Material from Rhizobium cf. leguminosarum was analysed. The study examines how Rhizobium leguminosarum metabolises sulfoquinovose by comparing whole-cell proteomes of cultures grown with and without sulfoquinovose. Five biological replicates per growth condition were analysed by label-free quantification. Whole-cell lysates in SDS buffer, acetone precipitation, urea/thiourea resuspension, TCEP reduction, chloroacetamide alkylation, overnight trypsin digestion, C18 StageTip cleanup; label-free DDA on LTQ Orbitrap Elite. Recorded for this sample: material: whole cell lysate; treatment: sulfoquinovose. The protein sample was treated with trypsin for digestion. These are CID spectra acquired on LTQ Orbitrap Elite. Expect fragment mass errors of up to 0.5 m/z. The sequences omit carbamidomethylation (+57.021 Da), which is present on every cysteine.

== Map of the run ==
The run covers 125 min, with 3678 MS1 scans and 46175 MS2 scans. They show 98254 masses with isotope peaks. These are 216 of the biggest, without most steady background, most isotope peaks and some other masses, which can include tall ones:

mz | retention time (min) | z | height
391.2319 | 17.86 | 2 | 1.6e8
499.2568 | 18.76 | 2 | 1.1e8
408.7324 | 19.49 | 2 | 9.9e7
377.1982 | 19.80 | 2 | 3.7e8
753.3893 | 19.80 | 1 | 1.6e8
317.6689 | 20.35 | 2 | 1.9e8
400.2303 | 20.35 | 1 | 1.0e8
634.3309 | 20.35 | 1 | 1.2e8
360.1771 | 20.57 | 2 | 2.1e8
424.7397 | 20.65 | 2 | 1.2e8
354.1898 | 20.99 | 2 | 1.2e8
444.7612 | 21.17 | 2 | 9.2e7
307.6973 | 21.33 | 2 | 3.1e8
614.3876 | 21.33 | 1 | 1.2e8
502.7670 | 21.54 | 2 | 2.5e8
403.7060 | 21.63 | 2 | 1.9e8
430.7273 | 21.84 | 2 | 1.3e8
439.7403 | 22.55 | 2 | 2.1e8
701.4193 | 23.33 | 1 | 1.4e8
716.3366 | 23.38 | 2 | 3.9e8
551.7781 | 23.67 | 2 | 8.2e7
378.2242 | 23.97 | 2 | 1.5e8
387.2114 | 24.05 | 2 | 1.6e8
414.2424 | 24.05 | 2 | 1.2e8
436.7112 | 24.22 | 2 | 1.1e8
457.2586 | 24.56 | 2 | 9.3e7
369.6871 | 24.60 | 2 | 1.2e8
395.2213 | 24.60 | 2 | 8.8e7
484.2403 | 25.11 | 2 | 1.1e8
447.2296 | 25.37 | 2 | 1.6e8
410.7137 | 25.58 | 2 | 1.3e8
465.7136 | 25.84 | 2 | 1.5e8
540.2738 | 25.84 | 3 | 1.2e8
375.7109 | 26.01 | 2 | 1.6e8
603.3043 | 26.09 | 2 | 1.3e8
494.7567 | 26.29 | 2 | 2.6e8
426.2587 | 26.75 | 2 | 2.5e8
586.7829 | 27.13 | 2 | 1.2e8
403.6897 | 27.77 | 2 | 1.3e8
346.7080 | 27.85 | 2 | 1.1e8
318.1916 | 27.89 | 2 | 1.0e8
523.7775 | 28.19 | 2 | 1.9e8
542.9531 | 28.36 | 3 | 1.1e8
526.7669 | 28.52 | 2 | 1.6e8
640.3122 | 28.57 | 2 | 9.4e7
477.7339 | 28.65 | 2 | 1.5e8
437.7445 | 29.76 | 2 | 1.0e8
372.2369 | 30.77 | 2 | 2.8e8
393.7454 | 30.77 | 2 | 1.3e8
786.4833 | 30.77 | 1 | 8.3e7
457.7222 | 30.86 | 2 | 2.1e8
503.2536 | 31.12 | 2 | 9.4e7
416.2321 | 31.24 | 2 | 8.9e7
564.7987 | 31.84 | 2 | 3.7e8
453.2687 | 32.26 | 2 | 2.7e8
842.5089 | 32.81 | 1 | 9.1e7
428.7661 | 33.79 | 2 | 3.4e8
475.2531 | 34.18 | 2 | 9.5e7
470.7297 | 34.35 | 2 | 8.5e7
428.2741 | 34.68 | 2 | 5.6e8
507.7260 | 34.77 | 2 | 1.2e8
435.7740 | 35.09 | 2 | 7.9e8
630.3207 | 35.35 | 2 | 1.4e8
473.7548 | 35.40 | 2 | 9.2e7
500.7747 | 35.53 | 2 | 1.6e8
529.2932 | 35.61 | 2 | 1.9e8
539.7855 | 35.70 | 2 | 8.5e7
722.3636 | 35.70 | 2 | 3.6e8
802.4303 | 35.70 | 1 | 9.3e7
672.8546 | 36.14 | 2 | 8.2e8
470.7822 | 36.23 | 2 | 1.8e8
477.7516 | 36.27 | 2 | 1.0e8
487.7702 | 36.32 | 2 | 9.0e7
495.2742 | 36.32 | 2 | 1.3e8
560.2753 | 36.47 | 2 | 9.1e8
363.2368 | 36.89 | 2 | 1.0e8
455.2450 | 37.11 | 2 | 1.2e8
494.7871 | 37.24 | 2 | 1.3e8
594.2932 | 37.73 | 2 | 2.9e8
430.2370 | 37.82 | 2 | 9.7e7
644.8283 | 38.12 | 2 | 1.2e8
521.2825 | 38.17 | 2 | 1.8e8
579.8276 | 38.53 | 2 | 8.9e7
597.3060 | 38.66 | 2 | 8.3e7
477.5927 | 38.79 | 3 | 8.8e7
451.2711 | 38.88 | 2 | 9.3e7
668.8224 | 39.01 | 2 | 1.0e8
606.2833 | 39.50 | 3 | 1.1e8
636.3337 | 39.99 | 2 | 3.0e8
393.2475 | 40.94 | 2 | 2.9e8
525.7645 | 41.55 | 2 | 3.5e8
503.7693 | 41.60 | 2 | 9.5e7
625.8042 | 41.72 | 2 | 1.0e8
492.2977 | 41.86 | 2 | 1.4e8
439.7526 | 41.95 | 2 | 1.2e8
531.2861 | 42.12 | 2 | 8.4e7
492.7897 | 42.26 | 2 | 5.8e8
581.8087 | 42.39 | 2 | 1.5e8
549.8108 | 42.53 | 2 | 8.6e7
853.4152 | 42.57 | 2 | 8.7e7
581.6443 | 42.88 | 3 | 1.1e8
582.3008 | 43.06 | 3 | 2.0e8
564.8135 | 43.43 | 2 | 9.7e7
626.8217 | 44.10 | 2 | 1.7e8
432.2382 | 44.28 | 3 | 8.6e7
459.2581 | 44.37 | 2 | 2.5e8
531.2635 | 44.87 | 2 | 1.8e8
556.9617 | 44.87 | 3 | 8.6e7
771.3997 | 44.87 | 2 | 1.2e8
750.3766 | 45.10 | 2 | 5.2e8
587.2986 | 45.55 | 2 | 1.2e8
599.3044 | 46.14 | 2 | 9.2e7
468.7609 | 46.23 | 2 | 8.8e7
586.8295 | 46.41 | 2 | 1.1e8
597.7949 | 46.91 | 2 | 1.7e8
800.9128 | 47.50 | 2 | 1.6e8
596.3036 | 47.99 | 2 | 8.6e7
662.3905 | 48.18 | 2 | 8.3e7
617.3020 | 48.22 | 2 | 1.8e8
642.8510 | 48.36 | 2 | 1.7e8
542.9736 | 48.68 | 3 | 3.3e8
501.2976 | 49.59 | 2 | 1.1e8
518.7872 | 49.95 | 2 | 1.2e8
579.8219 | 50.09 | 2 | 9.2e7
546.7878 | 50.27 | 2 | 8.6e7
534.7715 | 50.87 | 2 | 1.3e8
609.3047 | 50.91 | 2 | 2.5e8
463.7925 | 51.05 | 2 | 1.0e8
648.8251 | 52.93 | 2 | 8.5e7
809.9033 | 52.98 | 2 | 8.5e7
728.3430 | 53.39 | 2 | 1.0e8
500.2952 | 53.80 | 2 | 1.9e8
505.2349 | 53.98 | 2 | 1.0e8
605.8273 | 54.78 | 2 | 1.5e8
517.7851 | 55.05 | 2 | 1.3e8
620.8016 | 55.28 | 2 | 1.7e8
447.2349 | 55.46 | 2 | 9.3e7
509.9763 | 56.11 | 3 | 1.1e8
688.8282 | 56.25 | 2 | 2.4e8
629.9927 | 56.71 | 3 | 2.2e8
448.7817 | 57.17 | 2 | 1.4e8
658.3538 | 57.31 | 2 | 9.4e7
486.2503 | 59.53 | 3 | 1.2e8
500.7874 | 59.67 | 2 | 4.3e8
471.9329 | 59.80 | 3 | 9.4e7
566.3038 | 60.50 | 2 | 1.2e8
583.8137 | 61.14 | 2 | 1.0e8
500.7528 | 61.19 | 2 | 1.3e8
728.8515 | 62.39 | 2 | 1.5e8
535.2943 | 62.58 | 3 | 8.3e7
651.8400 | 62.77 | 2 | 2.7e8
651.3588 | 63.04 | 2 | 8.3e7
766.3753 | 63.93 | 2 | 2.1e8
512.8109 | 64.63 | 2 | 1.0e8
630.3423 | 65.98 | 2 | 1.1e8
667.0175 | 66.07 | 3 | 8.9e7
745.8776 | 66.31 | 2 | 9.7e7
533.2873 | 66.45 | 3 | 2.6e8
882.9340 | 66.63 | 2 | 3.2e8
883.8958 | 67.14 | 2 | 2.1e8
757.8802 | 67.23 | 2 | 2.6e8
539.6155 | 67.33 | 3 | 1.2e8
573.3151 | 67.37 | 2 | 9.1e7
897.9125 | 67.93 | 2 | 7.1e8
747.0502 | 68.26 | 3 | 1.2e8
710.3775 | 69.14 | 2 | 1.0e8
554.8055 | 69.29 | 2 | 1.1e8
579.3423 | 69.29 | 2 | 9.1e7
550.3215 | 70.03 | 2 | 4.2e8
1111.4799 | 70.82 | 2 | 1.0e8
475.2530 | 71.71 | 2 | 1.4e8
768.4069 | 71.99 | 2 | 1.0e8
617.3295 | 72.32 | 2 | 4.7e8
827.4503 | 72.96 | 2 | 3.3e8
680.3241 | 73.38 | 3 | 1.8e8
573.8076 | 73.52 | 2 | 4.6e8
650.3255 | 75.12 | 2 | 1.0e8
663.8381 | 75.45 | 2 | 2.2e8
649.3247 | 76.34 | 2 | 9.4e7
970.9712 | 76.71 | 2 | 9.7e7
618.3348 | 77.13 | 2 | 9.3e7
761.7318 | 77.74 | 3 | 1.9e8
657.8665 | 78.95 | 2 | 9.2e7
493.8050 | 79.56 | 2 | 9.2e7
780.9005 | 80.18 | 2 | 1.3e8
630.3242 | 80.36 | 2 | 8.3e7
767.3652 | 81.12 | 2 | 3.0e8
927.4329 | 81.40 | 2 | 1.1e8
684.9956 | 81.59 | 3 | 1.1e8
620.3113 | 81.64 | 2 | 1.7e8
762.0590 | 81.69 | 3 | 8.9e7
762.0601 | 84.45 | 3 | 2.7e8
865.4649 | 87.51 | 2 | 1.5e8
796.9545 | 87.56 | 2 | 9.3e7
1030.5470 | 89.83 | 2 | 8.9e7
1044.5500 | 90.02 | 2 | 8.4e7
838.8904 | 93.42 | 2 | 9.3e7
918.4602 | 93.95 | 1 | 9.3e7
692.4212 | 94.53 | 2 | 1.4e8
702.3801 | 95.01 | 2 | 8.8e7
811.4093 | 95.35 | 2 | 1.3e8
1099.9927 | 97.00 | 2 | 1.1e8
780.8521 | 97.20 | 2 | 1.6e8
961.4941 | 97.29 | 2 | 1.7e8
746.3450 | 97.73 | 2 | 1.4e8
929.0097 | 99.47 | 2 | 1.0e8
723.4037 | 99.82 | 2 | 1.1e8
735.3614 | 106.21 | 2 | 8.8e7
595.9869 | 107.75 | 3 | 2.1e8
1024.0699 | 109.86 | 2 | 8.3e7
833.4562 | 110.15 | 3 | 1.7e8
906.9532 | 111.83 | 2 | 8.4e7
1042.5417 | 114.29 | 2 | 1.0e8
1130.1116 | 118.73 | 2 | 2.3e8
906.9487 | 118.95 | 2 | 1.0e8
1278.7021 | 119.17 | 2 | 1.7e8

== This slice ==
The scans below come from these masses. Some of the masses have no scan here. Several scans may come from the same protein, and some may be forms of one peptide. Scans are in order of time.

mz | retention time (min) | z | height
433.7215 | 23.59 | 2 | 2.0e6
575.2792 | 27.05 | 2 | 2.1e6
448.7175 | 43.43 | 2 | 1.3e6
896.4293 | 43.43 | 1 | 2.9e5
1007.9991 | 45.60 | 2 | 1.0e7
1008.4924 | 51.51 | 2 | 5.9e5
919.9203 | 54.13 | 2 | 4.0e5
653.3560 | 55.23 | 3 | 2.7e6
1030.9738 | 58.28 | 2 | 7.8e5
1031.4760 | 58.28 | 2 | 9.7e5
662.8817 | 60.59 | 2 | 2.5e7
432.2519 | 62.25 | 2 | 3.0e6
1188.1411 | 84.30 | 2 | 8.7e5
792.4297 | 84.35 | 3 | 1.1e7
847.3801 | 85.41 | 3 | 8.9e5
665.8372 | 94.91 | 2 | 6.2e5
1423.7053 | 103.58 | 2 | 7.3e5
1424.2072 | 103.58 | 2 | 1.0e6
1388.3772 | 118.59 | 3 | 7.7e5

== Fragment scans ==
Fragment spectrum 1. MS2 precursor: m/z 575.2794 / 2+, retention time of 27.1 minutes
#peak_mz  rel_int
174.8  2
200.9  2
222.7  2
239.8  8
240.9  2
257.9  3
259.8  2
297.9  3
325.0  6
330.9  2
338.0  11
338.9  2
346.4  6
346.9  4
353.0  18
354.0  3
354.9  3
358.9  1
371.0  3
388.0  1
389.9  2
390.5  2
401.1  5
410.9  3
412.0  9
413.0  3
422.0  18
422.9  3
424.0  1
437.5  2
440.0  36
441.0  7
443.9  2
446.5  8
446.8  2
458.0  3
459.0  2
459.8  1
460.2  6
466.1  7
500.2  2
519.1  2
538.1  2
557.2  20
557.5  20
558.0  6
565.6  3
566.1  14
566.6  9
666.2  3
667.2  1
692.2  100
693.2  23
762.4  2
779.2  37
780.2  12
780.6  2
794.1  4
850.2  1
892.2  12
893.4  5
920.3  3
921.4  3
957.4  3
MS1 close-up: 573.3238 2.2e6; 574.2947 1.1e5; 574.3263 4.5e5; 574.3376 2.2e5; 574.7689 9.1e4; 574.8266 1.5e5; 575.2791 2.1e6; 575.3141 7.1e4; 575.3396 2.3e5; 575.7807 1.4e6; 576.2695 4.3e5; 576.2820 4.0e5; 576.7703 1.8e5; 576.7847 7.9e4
Identified fragments:
| m/z | ion |
|---|---|
| 174.8 | y1 |
| 338.0 | y2 |
| 466.1 | y3 |
| 692.2 | y5 |
| 779.2 | y6 |
| 892.2 | y7 |
| 257.9 | b2 |
| 371.0 | b3 |
| 458.0 | b4 |
| 239.8 | b2-H2O |
| 353.0 | b3-H2O |
| 440.0 | b4-H2O |
| 666.2 | b6-H2O |
| 794.1 | b7-H2O |
| 957.4 | b8-H2O |
| 566.1 | precursor-H2O 2+ |
| 693.2 | y5 13C |
| 780.2 | y6 13C |
| 893.4 | y7 13C |
Suggested sequence: EQLSPEQYR
Est. probability: 0.99

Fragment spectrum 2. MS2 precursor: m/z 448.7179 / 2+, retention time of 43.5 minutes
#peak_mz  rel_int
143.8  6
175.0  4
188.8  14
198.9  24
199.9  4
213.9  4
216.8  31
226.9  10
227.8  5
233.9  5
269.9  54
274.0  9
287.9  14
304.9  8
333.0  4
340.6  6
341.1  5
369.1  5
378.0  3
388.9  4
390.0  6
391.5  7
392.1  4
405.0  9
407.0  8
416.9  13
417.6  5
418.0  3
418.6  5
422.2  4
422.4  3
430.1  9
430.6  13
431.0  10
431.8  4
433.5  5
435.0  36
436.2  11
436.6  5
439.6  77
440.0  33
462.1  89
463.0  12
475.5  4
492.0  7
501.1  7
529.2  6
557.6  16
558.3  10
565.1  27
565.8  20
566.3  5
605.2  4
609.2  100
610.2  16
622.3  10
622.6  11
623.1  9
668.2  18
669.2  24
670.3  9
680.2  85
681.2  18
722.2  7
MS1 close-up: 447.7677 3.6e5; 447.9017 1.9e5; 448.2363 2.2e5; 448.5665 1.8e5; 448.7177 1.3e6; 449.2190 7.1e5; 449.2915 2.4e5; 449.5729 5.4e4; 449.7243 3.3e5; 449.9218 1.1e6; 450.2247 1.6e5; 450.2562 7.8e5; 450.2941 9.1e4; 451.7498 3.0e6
Identified fragments:
| m/z | ion |
|---|---|
| 175.0 | y1 |
| 274.0 | y2 |
| 405.0 | y3 |
| 462.1 | y4 |
| 609.2 | y5 |
| 680.2 | y6 |
| 340.6 | y6 2+ |
| 216.8 | b2 |
| 287.9 | b3 |
| 435.0 | b4 |
| 492.0 | b5 |
| 722.2 | b7 |
| 198.9 | b2-H2O |
| 416.9 | b4-H2O |
| 605.2 | b6-H2O |
| 407.0 | a4 |
| 439.6 | precursor-H2O 2+ |
| 436.2 | b4 13C |
| 463.0 | y4 13C |
| 610.2 | y5 13C |
| 681.2 | y6 13C |
Suggested sequence: DTAFGMVR
Est. probability: 0.99

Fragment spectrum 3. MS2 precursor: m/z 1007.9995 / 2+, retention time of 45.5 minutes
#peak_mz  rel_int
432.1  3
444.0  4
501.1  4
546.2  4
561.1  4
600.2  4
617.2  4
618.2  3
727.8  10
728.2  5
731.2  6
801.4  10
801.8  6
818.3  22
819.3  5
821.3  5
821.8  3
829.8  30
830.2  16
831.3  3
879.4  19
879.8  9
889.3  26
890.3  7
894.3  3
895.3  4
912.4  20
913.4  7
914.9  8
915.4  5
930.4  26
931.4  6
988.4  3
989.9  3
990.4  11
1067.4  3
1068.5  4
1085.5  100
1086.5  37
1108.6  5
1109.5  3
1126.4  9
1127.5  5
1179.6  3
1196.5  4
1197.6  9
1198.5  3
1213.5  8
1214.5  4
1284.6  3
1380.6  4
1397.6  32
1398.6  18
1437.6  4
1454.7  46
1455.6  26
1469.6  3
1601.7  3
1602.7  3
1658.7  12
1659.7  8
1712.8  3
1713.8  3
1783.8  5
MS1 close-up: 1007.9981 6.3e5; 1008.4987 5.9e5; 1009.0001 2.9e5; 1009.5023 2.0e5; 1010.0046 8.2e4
Identified fragments:
| m/z | ion |
|---|---|
| 432.1 | y4 |
| 546.2 | y5 |
| 617.2 | y6 |
| 731.2 | y7 |
| 818.3 | y8 |
| 889.3 | y9 |
| 988.4 | y10 |
| 1085.5 | y11 |
| 1213.5 | y12 |
| 1397.6 | y14 |
| 1454.7 | y15 |
| 727.8 | y15 2+ |
| 1601.7 | y16 |
| 801.4 | y16 2+ |
| 1658.7 | y17 |
| 829.8 | y17 2+ |
| 879.4 | y18 2+ |
| 914.9 | y19 2+ |
| 561.1 | b6 |
| 930.4 | b10 |
| 1126.4 | b12 |
| 1197.6 | b13 |
| 1284.6 | b14 |
| 1469.6 | b16 |
| 1712.8 | b18 |
| 1783.8 | b19 |
| 1067.4 | y11-H2O |
| 1068.5 | y11-NH3 |
| 1196.5 | y12-NH3 |
| 1437.6 | y15-NH3 |
| 912.4 | b10-H2O |
| 1108.6 | b12-H2O |
| 1179.6 | b13-H2O |
| 819.3 | y8 13C |
| 890.3 | y9 13C |
| 931.4 | b10 13C |
| 1086.5 | y11 13C |
| 1127.5 | b12 13C |
| 1198.5 | b13 13C |
| 1214.5 | y12 13C |
| 1455.6 | y15 13C |
| 1602.7 | y16 13C |
| 1659.7 | y17 13C |
| 1713.8 | b18 13C |
Suggested sequence: VSAVGFGPSQPVASNANEAGR
Est. probability: 0.99

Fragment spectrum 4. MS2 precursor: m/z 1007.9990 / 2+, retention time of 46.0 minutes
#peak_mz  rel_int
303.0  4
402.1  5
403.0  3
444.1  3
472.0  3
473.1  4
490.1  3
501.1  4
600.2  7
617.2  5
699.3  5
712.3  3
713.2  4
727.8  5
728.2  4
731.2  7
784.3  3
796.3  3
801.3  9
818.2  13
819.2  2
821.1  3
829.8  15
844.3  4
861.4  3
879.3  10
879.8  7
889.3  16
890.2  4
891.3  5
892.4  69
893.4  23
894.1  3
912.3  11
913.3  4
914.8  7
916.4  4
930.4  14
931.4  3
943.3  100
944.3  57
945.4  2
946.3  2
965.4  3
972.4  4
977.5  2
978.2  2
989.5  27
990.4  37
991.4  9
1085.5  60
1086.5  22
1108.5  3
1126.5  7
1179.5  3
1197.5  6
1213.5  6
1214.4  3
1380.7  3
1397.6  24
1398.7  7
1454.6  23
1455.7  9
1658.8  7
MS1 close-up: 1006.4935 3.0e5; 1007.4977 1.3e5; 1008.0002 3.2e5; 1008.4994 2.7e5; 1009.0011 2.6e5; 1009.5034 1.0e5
Same precursor as scan 3. The peaks in common include scan 3's y12, y14, y15, y15 2+, y17, y17 2+, y18 2+ and y19 2+.
Identified fragments:
| m/z | ion |
|---|---|
| 303.0 | y3 |
| 617.2 | y6 |
| 731.2 | y7 |
| 818.2 | y8 |
| 889.3 | y9 |
| 1085.5 | y11 |
| 1213.5 | y12 |
| 1397.6 | y14 |
| 699.3 | y14 2+ |
| 1454.6 | y15 |
| 727.8 | y15 2+ |
| 1658.8 | y17 |
| 829.8 | y17 2+ |
| 879.3 | y18 2+ |
| 914.8 | y19 2+ |
| 930.4 | b10 |
| 1126.5 | b12 |
| 1197.5 | b13 |
| 1398.7 | b15 |
| 713.2 | y7-H2O |
| 784.3 | b9-H2O |
| 912.3 | b10-H2O |
| 1108.5 | b12-H2O |
| 1179.5 | b13-H2O |
| 801.3 | y8-NH3 or y16 2+ |
| 819.2 | y8 13C |
| 890.2 | y9 13C |
| 931.4 | b10 13C |
| 1086.5 | y11 13C |
| 1214.4 | y12 13C |
| 1455.7 | y15 13C |
Suggested sequence: VSAVGFGPSQPVASNANEAGR
Est. probability: 0.99

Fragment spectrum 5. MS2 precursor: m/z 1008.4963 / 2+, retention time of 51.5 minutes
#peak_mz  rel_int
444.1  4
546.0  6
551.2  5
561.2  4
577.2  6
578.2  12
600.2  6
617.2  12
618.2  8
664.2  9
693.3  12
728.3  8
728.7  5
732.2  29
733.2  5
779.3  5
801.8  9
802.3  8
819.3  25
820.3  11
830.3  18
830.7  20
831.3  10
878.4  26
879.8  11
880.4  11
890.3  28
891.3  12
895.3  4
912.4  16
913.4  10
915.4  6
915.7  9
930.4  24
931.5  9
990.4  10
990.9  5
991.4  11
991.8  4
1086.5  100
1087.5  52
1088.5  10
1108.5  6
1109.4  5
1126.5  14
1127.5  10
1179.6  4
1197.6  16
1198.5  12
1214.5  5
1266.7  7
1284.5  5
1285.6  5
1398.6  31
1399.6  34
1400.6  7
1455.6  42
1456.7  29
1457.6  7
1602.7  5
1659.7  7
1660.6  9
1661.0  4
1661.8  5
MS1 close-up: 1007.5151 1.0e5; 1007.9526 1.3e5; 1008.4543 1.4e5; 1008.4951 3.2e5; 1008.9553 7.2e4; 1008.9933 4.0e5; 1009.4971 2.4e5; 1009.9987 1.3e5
Compared with scan 3, the neutral mass is about 0.99 Da heavier. The peaks in common include scan 3's b10, b12, b13, y5, y6, y15 2+, y16 2+ and y19 2+.
Identified fragments:
| m/z | ion |
|---|---|
| 546.0 | y5 |
| 617.2 | y6 |
| 732.2 | y7 |
| 819.3 | y8 |
| 890.3 | y9 |
| 1086.5 | y11 |
| 1214.5 | y12 |
| 1398.6 | y14 |
| 1455.6 | y15 |
| 728.3 | y15 2+ |
| 1602.7 | y16 |
| 801.8 | y16 2+ |
| 1659.7 | y17 |
| 830.3 | y17 2+ |
| 880.4 | y18 2+ |
| 915.4 | y19 2+ |
| 561.2 | b6 |
| 930.4 | b10 |
| 1126.5 | b12 |
| 1197.6 | b13 |
| 1399.6 | b15 |
| 912.4 | b10-H2O |
| 1108.5 | b12-H2O |
| 1179.6 | b13-H2O |
| 1266.7 | b14-H2O |
| 802.3 | b9 or y8-NH3 |
| 733.2 | y7 13C |
| 820.3 | y8 13C |
| 891.3 | y9 13C |
| 931.5 | b10 13C |
| 1087.5 | y11 13C |
| 1127.5 | b12 13C |
| 1198.5 | b13 13C |
| 1400.6 | b15 13C |
| 1456.7 | y15 13C |
Suggested sequence: VSAVGFGPSQPVASN(+0.98)ANEAGR
Est. probability: 0.95

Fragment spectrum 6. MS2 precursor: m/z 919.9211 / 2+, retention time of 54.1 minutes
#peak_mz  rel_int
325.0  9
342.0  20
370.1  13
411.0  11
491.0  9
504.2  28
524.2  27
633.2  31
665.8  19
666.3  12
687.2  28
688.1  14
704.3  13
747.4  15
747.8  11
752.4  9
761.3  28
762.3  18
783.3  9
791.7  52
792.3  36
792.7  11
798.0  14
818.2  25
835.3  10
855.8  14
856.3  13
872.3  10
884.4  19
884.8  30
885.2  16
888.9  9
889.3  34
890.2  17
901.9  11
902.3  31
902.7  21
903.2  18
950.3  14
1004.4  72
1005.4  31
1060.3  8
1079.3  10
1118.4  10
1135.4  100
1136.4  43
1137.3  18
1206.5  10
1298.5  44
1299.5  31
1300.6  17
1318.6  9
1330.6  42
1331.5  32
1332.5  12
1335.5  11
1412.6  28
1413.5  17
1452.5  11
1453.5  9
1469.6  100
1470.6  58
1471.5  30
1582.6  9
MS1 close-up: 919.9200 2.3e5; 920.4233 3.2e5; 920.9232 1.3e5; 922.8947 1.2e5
Identified fragments:
| m/z | ion |
|---|---|
| 504.2 | y4 |
| 633.2 | y5 |
| 761.3 | y6 |
| 889.3 | y7 |
| 1004.4 | y8 |
| 1135.4 | y9 |
| 1298.5 | y10 |
| 1412.6 | y11 |
| 1469.6 | y12 |
| 1582.6 | y13 |
| 791.7 | y13 2+ |
| 855.8 | y15 2+ |
| 884.8 | y16 2+ |
| 370.1 | b5 |
| 704.3 | b8 |
| 835.3 | b9 |
| 950.3 | b10 |
| 1206.5 | b12 |
| 1335.5 | b13 |
| 872.3 | y7-NH3 |
| 1118.4 | y9-NH3 |
| 524.2 | b7-NH3 |
| 687.2 | b8-NH3 |
| 818.2 | b9-NH3 |
| 1060.3 | b11-H2O |
| 688.1 | b8-NH3 13C |
| 890.2 | y7 13C |
| 1005.4 | y8 13C |
| 1136.4 | y9 13C |
| 1299.5 | y10 13C |
| 1413.5 | y11 13C |
| 1470.6 | y12 13C |
Suggested sequence: AGGAIGNYMDQQESELR
Est. probability: 0.99

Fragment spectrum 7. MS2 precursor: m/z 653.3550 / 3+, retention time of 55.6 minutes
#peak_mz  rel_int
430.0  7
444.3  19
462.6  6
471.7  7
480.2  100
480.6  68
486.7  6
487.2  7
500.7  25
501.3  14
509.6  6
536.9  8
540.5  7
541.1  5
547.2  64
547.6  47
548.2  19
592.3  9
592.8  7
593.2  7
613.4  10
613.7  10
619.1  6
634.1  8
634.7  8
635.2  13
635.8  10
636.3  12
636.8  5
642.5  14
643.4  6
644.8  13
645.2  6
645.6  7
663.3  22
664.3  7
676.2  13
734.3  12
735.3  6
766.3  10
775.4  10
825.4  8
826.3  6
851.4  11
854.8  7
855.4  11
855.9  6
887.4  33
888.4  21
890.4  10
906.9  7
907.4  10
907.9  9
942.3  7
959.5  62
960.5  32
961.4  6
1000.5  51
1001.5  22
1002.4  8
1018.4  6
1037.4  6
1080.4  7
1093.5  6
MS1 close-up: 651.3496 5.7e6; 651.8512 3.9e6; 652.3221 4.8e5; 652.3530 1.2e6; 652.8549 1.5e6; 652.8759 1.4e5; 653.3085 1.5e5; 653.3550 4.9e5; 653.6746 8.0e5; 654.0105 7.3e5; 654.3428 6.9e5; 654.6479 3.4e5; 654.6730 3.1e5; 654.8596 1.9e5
Identified fragments: nothing assigned
Suggested sequence: unknown

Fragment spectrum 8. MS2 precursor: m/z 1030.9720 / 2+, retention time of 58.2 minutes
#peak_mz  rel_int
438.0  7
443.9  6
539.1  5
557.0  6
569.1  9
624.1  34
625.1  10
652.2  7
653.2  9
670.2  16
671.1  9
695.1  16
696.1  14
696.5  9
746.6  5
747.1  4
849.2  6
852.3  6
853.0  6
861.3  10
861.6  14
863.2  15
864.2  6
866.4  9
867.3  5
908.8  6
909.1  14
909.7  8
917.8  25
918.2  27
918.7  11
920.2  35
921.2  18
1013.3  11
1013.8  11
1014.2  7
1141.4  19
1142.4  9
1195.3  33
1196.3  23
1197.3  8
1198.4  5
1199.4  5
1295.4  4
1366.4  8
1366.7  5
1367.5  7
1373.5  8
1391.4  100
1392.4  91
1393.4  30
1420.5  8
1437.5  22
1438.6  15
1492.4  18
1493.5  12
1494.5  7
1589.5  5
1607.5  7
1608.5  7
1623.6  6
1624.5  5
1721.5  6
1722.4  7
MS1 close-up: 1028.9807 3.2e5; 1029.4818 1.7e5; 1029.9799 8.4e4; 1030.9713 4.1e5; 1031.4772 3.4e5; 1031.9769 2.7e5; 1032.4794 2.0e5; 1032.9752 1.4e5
Identified fragments:
| m/z | ion |
|---|---|
| 438.0 | y3 |
| 624.1 | y5 |
| 695.1 | y6 |
| 863.2 | y8 |
| 920.2 | y9 |
| 1195.3 | y11 |
| 1391.4 | y13 |
| 1492.4 | y14 |
| 746.6 | y14 2+ |
| 1607.5 | y15 |
| 1721.5 | y16 |
| 861.6 | y16 2+ |
| 918.2 | y17 2+ |
| 569.1 | b5 |
| 670.2 | b6 |
| 866.4 | b8 |
| 1141.4 | b10 |
| 1198.4 | b11 |
| 1295.4 | b12 |
| 1366.4 | b13 |
| 1437.5 | b14 |
| 1623.6 | b16 |
| 1373.5 | y13-H2O |
| 1589.5 | y15-H2O |
| 852.3 | y16-H2O 2+ |
| 908.8 | y17-H2O 2+ |
| 652.2 | b6-H2O |
| 653.2 | b6-NH3 |
| 849.2 | b8-NH3 |
| 1420.5 | b14-NH3 |
| 625.1 | y5 13C |
| 671.1 | b6 13C |
| 864.2 | y8 13C |
| 867.3 | b8 13C |
| 921.2 | y9 13C |
| 1142.4 | b10 13C |
| 1196.3 | y11 13C |
| 1199.4 | b11 13C |
| 1392.4 | y13 13C |
| 1438.6 | b14 13C |
| 1493.5 | y14 13C |
| 1608.5 | y15 13C |
| 1624.5 | b16 13C |
| 1722.4 | y16 13C |
Suggested sequence: ILINDTPVCDGPAAGECMK
Est. probability: 0.50
Other possibilities: IIINDTPVCDGPAAGECMK (prob. 0.50)

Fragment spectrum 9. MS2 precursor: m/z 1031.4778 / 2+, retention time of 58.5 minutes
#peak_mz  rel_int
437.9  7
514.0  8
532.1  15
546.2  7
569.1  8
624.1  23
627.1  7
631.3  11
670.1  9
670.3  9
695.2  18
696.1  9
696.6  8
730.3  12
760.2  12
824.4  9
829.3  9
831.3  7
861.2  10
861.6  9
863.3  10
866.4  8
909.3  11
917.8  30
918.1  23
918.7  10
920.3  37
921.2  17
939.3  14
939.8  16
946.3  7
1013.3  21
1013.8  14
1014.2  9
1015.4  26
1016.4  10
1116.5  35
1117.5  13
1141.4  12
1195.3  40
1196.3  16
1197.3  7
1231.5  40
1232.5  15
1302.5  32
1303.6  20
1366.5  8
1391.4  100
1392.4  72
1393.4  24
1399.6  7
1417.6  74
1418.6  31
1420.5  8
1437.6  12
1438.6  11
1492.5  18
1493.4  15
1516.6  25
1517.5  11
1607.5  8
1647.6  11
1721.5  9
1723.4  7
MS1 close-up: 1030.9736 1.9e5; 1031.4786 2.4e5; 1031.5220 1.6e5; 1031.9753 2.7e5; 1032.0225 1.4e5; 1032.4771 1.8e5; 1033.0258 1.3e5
Identified fragments:
| m/z | ion |
|---|---|
| 437.9 | y3 |
| 624.1 | y5 |
| 695.2 | y6 |
| 863.3 | y8 |
| 920.3 | y9 |
| 1195.3 | y11 |
| 1391.4 | y13 |
| 696.6 | y13 2+ |
| 1492.5 | y14 |
| 1607.5 | y15 |
| 1721.5 | y16 |
| 861.2 | y16 2+ |
| 917.8 | y17 2+ |
| 569.1 | b5 |
| 670.3 | b6 |
| 866.4 | b8 |
| 1141.4 | b10 |
| 1366.5 | b13 |
| 1437.6 | b14 |
| 1420.5 | b14-NH3 |
| 696.1 | y6 13C |
| 921.2 | y9 13C |
| 1196.3 | y11 13C |
| 1392.4 | y13 13C |
| 1438.6 | b14 13C |
| 1493.4 | y14 13C |
Suggested sequence: ILINDTPVCDGPAAGECMK picked at isotope +1
Est. probability: 0.50
Other possibilities: IIINDTPVCDGPAAGECMK picked at isotope +1 (prob. 0.50)

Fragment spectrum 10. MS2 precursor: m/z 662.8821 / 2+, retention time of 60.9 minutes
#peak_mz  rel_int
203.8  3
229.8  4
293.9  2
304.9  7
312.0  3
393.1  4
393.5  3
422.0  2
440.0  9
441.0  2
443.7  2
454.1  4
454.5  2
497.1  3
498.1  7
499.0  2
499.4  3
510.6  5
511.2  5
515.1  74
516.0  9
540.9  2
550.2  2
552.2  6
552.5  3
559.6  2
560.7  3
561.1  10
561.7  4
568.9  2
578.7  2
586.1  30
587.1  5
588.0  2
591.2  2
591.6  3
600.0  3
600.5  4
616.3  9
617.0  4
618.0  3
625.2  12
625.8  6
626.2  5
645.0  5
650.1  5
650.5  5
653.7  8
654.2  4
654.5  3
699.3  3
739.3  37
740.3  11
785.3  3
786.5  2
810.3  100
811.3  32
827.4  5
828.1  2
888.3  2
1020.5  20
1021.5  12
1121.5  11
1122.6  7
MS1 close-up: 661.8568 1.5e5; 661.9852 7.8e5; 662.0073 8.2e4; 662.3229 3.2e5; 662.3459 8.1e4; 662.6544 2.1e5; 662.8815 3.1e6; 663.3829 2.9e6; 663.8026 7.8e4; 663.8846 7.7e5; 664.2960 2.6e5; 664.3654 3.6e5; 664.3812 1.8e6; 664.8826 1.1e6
Identified fragments:
| m/z | ion |
|---|---|
| 203.8 | y2 |
| 304.9 | y3 |
| 515.1 | y5 |
| 586.1 | y6 |
| 699.3 | y7 |
| 827.4 | y8 |
| 626.2 | b5 |
| 739.3 | b6 |
| 810.3 | b7 |
| 1020.5 | b9 |
| 1121.5 | b10 |
| 561.1 | b10 2+ |
| 625.2 | b11 2+ |
| 497.1 | y5-H2O |
| 616.3 | b11-H2O 2+ |
| 653.7 | precursor-H2O 2+ |
| 516.0 | y5 13C |
| 587.1 | y6 13C |
| 740.3 | b6 13C |
| 811.3 | b7 13C |
| 1021.5 | b9 13C |
| 1122.6 | b10 13C |
Suggested sequence: RVEIQIAPITQG
Est. probability: 0.99

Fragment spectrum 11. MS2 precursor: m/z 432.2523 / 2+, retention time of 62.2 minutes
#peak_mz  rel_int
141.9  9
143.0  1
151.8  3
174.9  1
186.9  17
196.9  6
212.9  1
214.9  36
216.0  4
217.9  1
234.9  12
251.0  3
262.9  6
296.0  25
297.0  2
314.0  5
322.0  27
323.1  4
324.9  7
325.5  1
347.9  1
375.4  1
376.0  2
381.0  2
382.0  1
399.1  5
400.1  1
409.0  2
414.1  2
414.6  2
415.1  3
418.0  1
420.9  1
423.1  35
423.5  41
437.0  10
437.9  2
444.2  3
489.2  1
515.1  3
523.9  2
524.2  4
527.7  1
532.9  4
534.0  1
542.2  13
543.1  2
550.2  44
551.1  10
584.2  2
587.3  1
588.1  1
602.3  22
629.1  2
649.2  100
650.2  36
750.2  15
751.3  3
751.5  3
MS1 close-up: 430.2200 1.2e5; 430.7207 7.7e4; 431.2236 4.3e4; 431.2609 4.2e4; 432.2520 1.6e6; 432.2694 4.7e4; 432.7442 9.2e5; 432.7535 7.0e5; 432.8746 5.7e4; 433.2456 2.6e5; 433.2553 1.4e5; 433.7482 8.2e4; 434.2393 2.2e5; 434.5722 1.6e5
Identified fragments:
| m/z | ion |
|---|---|
| 322.0 | y2 |
| 437.0 | y3 |
| 550.2 | y4 |
| 649.2 | y5 |
| 324.9 | y5 2+ |
| 750.2 | y6 |
| 214.9 | b2 |
| 314.0 | b3 |
| 542.2 | b5 |
| 196.9 | b2-H2O |
| 296.0 | b3-H2O |
| 524.2 | b5-H2O |
| 186.9 | a2 |
| 399.1 | a4 |
| 423.5 | precursor-H2O 2+ |
| 437.9 | y3 13C |
| 543.1 | b5 13C |
| 551.1 | y4 13C |
| 650.2 | y5 13C |
| 751.3 | y6 13C |
Suggested sequence: ITVLDFR
Est. probability: 0.99

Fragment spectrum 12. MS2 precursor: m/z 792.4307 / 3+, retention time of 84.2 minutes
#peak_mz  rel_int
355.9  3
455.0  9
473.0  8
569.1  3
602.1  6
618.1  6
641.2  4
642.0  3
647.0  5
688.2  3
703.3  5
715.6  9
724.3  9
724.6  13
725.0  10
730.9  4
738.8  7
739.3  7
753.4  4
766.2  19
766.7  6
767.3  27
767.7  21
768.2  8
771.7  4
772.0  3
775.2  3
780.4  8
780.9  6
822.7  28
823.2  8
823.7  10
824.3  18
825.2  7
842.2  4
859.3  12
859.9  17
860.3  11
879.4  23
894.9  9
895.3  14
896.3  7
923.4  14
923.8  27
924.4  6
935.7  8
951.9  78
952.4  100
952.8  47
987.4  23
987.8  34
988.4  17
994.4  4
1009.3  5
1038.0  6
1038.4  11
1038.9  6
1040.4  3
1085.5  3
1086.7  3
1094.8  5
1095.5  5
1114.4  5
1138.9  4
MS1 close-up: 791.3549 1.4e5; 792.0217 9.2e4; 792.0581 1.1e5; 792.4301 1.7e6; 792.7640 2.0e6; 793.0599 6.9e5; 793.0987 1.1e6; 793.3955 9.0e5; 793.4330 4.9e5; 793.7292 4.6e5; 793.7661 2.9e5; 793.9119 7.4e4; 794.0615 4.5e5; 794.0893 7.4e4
Identified fragments:
| m/z | ion |
|---|---|
| 647.0 | y16 2+ |
| 738.8 | y18 2+ |
| 767.3 | y19 2+ |
| 859.9 | y21 2+ |
| 987.8 | y25 2+ |
| 1038.4 | y26 2+ |
| 824.3 | y20 2+ or b10-H2O |
| 894.9 | y22 2+ or b22-H2O 2+ |
| 923.4 | y23 2+ or b23-H2O 2+ |
| 951.9 | y24 2+ or b24-H2O 2+ |
Suggested sequence: VSNTAGGAALGALGGALVGVAVGGGGHGK
Est. probability: 0.99

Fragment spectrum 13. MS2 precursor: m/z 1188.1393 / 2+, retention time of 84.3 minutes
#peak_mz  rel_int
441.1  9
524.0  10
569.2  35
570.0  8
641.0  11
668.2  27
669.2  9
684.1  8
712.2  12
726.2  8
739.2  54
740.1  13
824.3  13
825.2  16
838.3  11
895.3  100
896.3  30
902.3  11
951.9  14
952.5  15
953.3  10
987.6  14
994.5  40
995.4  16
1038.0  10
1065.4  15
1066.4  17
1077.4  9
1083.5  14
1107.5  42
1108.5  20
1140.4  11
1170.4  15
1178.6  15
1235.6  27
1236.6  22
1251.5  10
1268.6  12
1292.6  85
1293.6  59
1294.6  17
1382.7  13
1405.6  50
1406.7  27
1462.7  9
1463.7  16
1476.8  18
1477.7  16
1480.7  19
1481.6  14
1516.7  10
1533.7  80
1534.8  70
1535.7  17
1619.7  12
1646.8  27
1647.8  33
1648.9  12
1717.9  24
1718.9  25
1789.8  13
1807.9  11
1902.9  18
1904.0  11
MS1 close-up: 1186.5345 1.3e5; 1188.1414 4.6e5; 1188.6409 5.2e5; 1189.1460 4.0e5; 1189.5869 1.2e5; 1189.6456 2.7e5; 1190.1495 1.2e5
Identified fragments:
| m/z | ion |
|---|---|
| 569.2 | y7 |
| 668.2 | y8 |
| 739.2 | y9 |
| 838.3 | y10 |
| 895.3 | y11 |
| 994.5 | y12 |
| 1107.5 | y13 |
| 1178.6 | y14 |
| 1235.6 | y15 |
| 1292.6 | y16 |
| 1405.6 | y17 |
| 1476.8 | y18 |
| 1533.7 | y19 |
| 1646.8 | y20 |
| 1717.9 | y21 |
| 1902.9 | y24 |
| 951.9 | y24 2+ |
| 987.6 | y25 2+ |
| 1038.0 | y26 2+ |
| 1083.5 | b13 |
| 1140.4 | b14 |
| 1268.6 | b16 |
| 1480.7 | b18 |
| 1516.7 | y19-NH3 |
| 712.2 | b9-NH3 |
| 824.3 | b10-H2O |
| 825.2 | b10-NH3 |
| 953.3 | b12-NH3 |
| 1065.4 | b13-H2O |
| 1066.4 | b13-NH3 |
| 1251.5 | b16-NH3 |
| 1462.7 | b18-H2O |
| 1463.7 | b18-NH3 |
| 1619.7 | b20-NH3 |
| 1789.8 | b22-NH3 |
| 570.0 | y7 13C |
| 669.2 | y8 13C |
| 740.1 | y9 13C |
| 896.3 | y11 13C |
| 995.4 | y12 13C |
| 1108.5 | y13 13C |
| 1236.6 | y15 13C |
| 1293.6 | y16 13C |
| 1406.7 | y17 13C |
| 1477.7 | y18 13C |
| 1481.6 | b18 13C |
| 1534.8 | y19 13C |
| 1647.8 | y20 13C |
| 1718.9 | y21 13C |
| 1904.0 | y24 13C |
Suggested sequence: VSNTAGGAALGALGGALVGVAVGGGGHGK
Est. probability: 0.99

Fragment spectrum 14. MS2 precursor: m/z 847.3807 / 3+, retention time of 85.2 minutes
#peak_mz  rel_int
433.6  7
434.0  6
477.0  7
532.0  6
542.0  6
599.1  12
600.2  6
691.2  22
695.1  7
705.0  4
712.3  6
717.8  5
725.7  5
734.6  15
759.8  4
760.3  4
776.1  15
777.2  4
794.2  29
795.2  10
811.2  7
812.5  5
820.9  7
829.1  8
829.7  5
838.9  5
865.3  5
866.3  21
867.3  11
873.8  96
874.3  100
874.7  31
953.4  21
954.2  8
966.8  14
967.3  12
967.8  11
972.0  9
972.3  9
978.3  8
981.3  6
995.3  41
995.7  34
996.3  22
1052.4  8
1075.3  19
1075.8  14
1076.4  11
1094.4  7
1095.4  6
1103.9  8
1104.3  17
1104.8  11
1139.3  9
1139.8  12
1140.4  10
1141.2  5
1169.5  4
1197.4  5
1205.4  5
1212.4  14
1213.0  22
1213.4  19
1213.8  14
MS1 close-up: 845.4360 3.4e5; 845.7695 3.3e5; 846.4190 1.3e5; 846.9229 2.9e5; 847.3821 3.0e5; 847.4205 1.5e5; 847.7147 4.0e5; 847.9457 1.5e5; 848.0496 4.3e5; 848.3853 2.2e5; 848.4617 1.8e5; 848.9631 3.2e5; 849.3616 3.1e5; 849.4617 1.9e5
Identified fragments:
| m/z | ion |
|---|---|
| 542.0 | y4 |
| 712.3 | y6 |
| 866.3 | y8 |
| 953.4 | y9 |
| 1052.4 | y10 |
| 874.3 | y16 2+ |
| 966.8 | y17 2+ |
| 995.3 | y18 2+ |
| 1075.3 | y19 2+ |
| 1104.3 | y20 2+ |
| 1139.8 | y21 2+ |
| 794.2 | b7 |
| 978.3 | b9 |
| 776.1 | b7-H2O |
| 777.2 | b7-H2O 13C |
| 795.2 | b7 13C |
| 867.3 | y8 13C |
| 954.2 | y9 13C |
Suggested sequence: FDAGCGWPSYFEAVSPGAVTEHR
Est. probability: 0.99

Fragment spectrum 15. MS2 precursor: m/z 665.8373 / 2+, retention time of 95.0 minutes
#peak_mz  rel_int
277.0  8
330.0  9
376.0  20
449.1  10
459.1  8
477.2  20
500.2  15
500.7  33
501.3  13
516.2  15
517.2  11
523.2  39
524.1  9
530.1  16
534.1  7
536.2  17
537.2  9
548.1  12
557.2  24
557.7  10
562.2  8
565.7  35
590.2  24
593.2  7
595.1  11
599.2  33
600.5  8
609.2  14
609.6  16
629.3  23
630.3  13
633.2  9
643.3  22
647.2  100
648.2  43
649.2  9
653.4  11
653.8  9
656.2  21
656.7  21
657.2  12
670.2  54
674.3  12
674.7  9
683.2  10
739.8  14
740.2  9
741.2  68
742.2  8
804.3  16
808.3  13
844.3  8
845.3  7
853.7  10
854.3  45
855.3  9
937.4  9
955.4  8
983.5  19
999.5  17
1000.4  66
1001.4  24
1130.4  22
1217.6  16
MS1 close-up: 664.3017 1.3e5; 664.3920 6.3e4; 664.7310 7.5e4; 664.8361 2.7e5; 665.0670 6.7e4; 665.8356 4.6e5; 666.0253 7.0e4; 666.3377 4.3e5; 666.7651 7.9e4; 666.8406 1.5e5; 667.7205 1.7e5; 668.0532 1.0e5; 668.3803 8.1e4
Identified fragments:
| m/z | ion |
|---|---|
| 376.0 | y3 |
| 523.2 | y4 |
| 670.2 | y5 |
| 741.2 | y6 |
| 854.3 | y7 |
| 983.5 | y8 |
| 1130.4 | y9 |
| 565.7 | y9 2+ |
| 1217.6 | y10 |
| 609.2 | y10 2+ |
| 477.2 | b4 |
| 590.2 | b5 |
| 808.3 | b7 |
| 955.4 | b8 |
| 600.5 | y10-H2O 2+ |
| 330.0 | b3-H2O |
| 459.1 | b4-H2O |
| 643.3 | b6-H2O |
| 937.4 | b8-H2O |
| 449.1 | a4 |
| 562.2 | a5 |
| 656.7 | precursor-H2O 2+ |
| 524.1 | y4 13C |
| 742.2 | y6 13C |
| 855.3 | y7 13C |
Suggested sequence: ISFELAFFNDK
Est. probability: 0.99

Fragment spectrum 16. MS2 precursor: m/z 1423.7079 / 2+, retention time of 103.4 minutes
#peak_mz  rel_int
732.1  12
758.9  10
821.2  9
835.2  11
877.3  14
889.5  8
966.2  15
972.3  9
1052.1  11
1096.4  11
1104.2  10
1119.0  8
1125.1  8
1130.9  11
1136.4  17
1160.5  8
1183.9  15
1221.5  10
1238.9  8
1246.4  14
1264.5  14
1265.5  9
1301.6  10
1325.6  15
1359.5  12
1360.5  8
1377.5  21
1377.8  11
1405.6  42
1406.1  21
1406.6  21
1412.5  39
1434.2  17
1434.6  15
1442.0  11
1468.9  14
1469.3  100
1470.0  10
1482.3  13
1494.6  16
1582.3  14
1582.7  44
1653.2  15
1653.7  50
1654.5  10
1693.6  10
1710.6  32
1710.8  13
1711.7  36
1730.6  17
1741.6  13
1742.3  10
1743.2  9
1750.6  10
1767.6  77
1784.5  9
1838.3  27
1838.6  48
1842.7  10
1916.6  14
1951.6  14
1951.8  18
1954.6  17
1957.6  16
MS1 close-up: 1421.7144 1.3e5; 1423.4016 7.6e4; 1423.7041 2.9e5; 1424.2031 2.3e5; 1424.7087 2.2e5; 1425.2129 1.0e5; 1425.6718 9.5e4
Compared with scan 6, this peptide measures about 1007.57 Da heavier. The peaks in common include that scan's y11, y12 and y13. Shifted by that mass: scan 6's b5 to 1377.5 (b17 here), b8 to 1711.7 (b20 here), b9 to 1842.7 (b21 here).
Identified fragments:
| m/z | ion |
|---|---|
| 1412.5 | y11 |
| 1469.3 | y12 |
| 1582.7 | y13 |
| 1653.7 | y14 |
| 1710.6 | y15 |
| 1767.6 | y16 |
| 1838.6 | y17 |
| 1951.8 | y18 |
| 1238.9 | y25 2+ |
| 1136.4 | b14 |
| 1264.5 | b16 |
| 1377.5 | b17 |
| 1434.6 | b18 |
| 1711.7 | b20 |
| 1842.7 | b21 |
| 1750.6 | y16-NH3 |
| 877.3 | b11-H2O |
| 1246.4 | b16-H2O |
| 1359.5 | b17-H2O |
| 1693.6 | y15-NH3 or b20-H2O |
| 1265.5 | b16 13C |
Suggested sequence: NAALIGAGVGALAGGAIGNYMDQQESELR
Est. probability: 0.90

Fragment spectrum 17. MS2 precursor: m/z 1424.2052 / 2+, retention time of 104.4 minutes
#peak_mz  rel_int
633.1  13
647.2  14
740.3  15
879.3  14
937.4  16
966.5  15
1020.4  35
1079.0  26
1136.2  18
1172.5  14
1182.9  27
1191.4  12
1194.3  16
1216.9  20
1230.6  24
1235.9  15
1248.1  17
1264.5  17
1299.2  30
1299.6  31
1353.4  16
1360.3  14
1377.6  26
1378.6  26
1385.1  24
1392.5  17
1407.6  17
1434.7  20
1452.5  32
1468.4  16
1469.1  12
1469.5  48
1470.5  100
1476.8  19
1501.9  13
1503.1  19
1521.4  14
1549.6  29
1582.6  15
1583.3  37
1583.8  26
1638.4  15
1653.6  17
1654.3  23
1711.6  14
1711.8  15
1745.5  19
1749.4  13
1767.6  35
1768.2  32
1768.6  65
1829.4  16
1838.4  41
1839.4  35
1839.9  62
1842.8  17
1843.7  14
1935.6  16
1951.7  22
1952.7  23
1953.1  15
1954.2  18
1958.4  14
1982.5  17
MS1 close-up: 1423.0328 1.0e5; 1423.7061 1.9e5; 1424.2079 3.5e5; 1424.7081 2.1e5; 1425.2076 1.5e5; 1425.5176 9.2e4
Identified fragments:
| m/z | ion |
|---|---|
| 633.1 | y5 |
| 1136.2 | y9 |
| 1299.6 | y10 |
| 1470.5 | y12 |
| 1583.3 | y13 |
| 1711.6 | y15 |
| 1768.6 | y16 |
| 1839.9 | y17 |
| 1182.9 | y24 2+ |
| 1264.5 | b16 |
| 1377.6 | b17 |
| 1434.7 | b18 |
| 1711.8 | b20 |
| 1842.8 | b21 |
| 1452.5 | y12-H2O |
| 1378.6 | b17 13C |
| 1843.7 | b21 13C |
Suggested sequence: NAALIGAGVGALAGGAIGNYMDQQ(+0.98)ESELR
Est. probability: 0.45
Other possibilities: NAALIGAGVGALAGGAIGNYMDQ(+0.98)QESELR (prob. 0.35); NAALIGAGVGALAGGAIGN(+0.98)YMDQQESELR (prob. 0.10)

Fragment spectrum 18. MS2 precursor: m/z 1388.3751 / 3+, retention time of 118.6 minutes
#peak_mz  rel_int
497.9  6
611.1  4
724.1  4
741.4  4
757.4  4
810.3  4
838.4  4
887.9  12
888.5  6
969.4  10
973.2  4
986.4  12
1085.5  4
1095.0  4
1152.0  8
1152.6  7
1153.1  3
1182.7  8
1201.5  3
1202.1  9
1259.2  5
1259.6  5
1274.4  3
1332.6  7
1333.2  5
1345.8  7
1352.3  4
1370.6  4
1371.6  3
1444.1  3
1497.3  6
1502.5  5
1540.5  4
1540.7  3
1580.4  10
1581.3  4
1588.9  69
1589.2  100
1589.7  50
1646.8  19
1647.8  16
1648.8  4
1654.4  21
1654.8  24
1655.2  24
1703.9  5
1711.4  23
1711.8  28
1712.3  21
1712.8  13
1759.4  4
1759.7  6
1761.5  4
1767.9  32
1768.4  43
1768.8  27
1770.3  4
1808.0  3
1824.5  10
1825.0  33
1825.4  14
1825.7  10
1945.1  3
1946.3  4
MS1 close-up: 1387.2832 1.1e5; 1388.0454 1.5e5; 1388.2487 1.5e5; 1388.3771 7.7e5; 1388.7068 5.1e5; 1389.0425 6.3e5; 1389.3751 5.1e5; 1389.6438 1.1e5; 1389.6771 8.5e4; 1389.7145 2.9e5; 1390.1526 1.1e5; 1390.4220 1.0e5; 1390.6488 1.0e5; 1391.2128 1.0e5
Identified fragments:
| m/z | ion |
|---|---|
| 757.4 | y7 |
| 1182.7 | y11 |
| 1345.8 | y12 |
| 1646.8 | y15 |
| 887.9 | y16 2+ |
| 1945.1 | y18 |
| 973.2 | y18 2+ |
| 1095.0 | y20 2+ |
| 1152.0 | y21 2+ |
| 1202.1 | y22 2+ |
| 1332.6 | y24 2+ |
| 1540.5 | y28 2+ |
| 1589.2 | y29 2+ |
| 1654.8 | y30 2+ |
| 1711.8 | y31 2+ |
| 1768.4 | y32 2+ |
| 1825.0 | y33 2+ |
| 741.4 | b7 |
| 986.4 | b9 |
| 838.4 | b8-NH3 |
| 969.4 | b9-NH3 |
| 1647.8 | y15 13C |
| 1946.3 | y18 13C |
Suggested sequence: N(+0.98)GDNIILNMPSNITFDVDQDAVKPGFYPTLNSVAIVLR picked at isotope +1
Est. probability: 0.70
Other possibilities: NGDN(+0.98)IILNMPSNITFDVDQDAVKPGFYPTLNSVAIVLR picked at isotope +1 (prob. 0.20)

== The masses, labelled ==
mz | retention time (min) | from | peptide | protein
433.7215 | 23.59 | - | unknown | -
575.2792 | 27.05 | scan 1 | EQLSPEQYR | msrB
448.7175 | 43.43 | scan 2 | DTAFGMVR | msrB
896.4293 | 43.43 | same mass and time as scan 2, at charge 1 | DTAFGMVR | msrB
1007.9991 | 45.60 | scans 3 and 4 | VSAVGFGPSQPVASNANEAGR | Cell envelope biogenesis protein OmpA (A0A179BX60)
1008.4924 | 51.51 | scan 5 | VSAVGFGPSQPVASN(+0.98)ANEAGR | Cell envelope biogenesis protein OmpA (A0A179BX60)
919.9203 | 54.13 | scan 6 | AGGAIGNYMDQQESELR | Cell envelope biogenesis protein OmpA (A0A179BX60)
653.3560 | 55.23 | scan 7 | unknown | -
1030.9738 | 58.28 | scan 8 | ILINDTPVCDGPAAGECMK (I or L uncertain) | Tat pathway signal sequence domain protein (A0A154IDN4)
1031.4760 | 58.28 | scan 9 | ILINDTPVCDGPAAGECMK picked at isotope +1 (I or L uncertain) | Tat pathway signal sequence domain protein (A0A154IDN4)
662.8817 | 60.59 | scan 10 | RVEIQIAPITQG | Cell envelope biogenesis protein OmpA (A0A179BX60)
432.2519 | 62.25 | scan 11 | ITVLDFR | Tat pathway signal sequence domain protein (A0A154IDN4)
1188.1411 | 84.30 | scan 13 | VSNTAGGAALGALGGALVGVAVGGGGHGK | Cell envelope biogenesis protein OmpA (A0A179BX60)
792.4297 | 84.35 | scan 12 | VSNTAGGAALGALGGALVGVAVGGGGHGK | Cell envelope biogenesis protein OmpA (A0A179BX60)
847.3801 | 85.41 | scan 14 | FDAGCGWPSYFEAVSPGAVTEHR | a variant or close relative of msrB
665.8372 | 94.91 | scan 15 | ISFELAFFNDK | Tat pathway signal sequence domain protein (A0A154IDN4)
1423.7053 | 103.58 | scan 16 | NAALIGAGVGALAGGAIGNYMDQQESELR | Cell envelope biogenesis protein OmpA (A0A179BX60)
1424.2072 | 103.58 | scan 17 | NAALIGAGVGALAGGAIGNYMDQQ(+0.98)ESELR (site uncertain) | Cell envelope biogenesis protein OmpA (A0A179BX60)
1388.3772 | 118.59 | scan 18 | N(+0.98)GDNIILNMPSNITFDVDQDAVKPGFYPTLNSVAIVLR picked at isotope +1 (uncertain) | Cell envelope biogenesis protein OmpA (A0A179BX60)

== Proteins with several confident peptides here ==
- Scans 1, 2 and 14: 3 peptides of Peptide methionine sulfoxide reductase MsrB (msrB, A0A179BY90, Rhizobium leguminosarum) or of its close relatives.
- Scans 3, 4, 5, 6, 10, 12, 13, 16, 17 and 18: 6 peptides of Cell envelope biogenesis protein OmpA (A4U53_15310, A0A179BX60, Rhizobium leguminosarum). These scans cover residues 30-58, 60-88, 101-138, 185-205 and 210-221 of its 221 residues.
- Scans 8, 9, 11 and 15: 3 peptides of Tat pathway signal sequence domain protein (A4A59_25810, A0A154IDN4, Rhizobium leguminosarum). These scans cover residues 61-71, 77-83 and 108-126 of its 140 residues.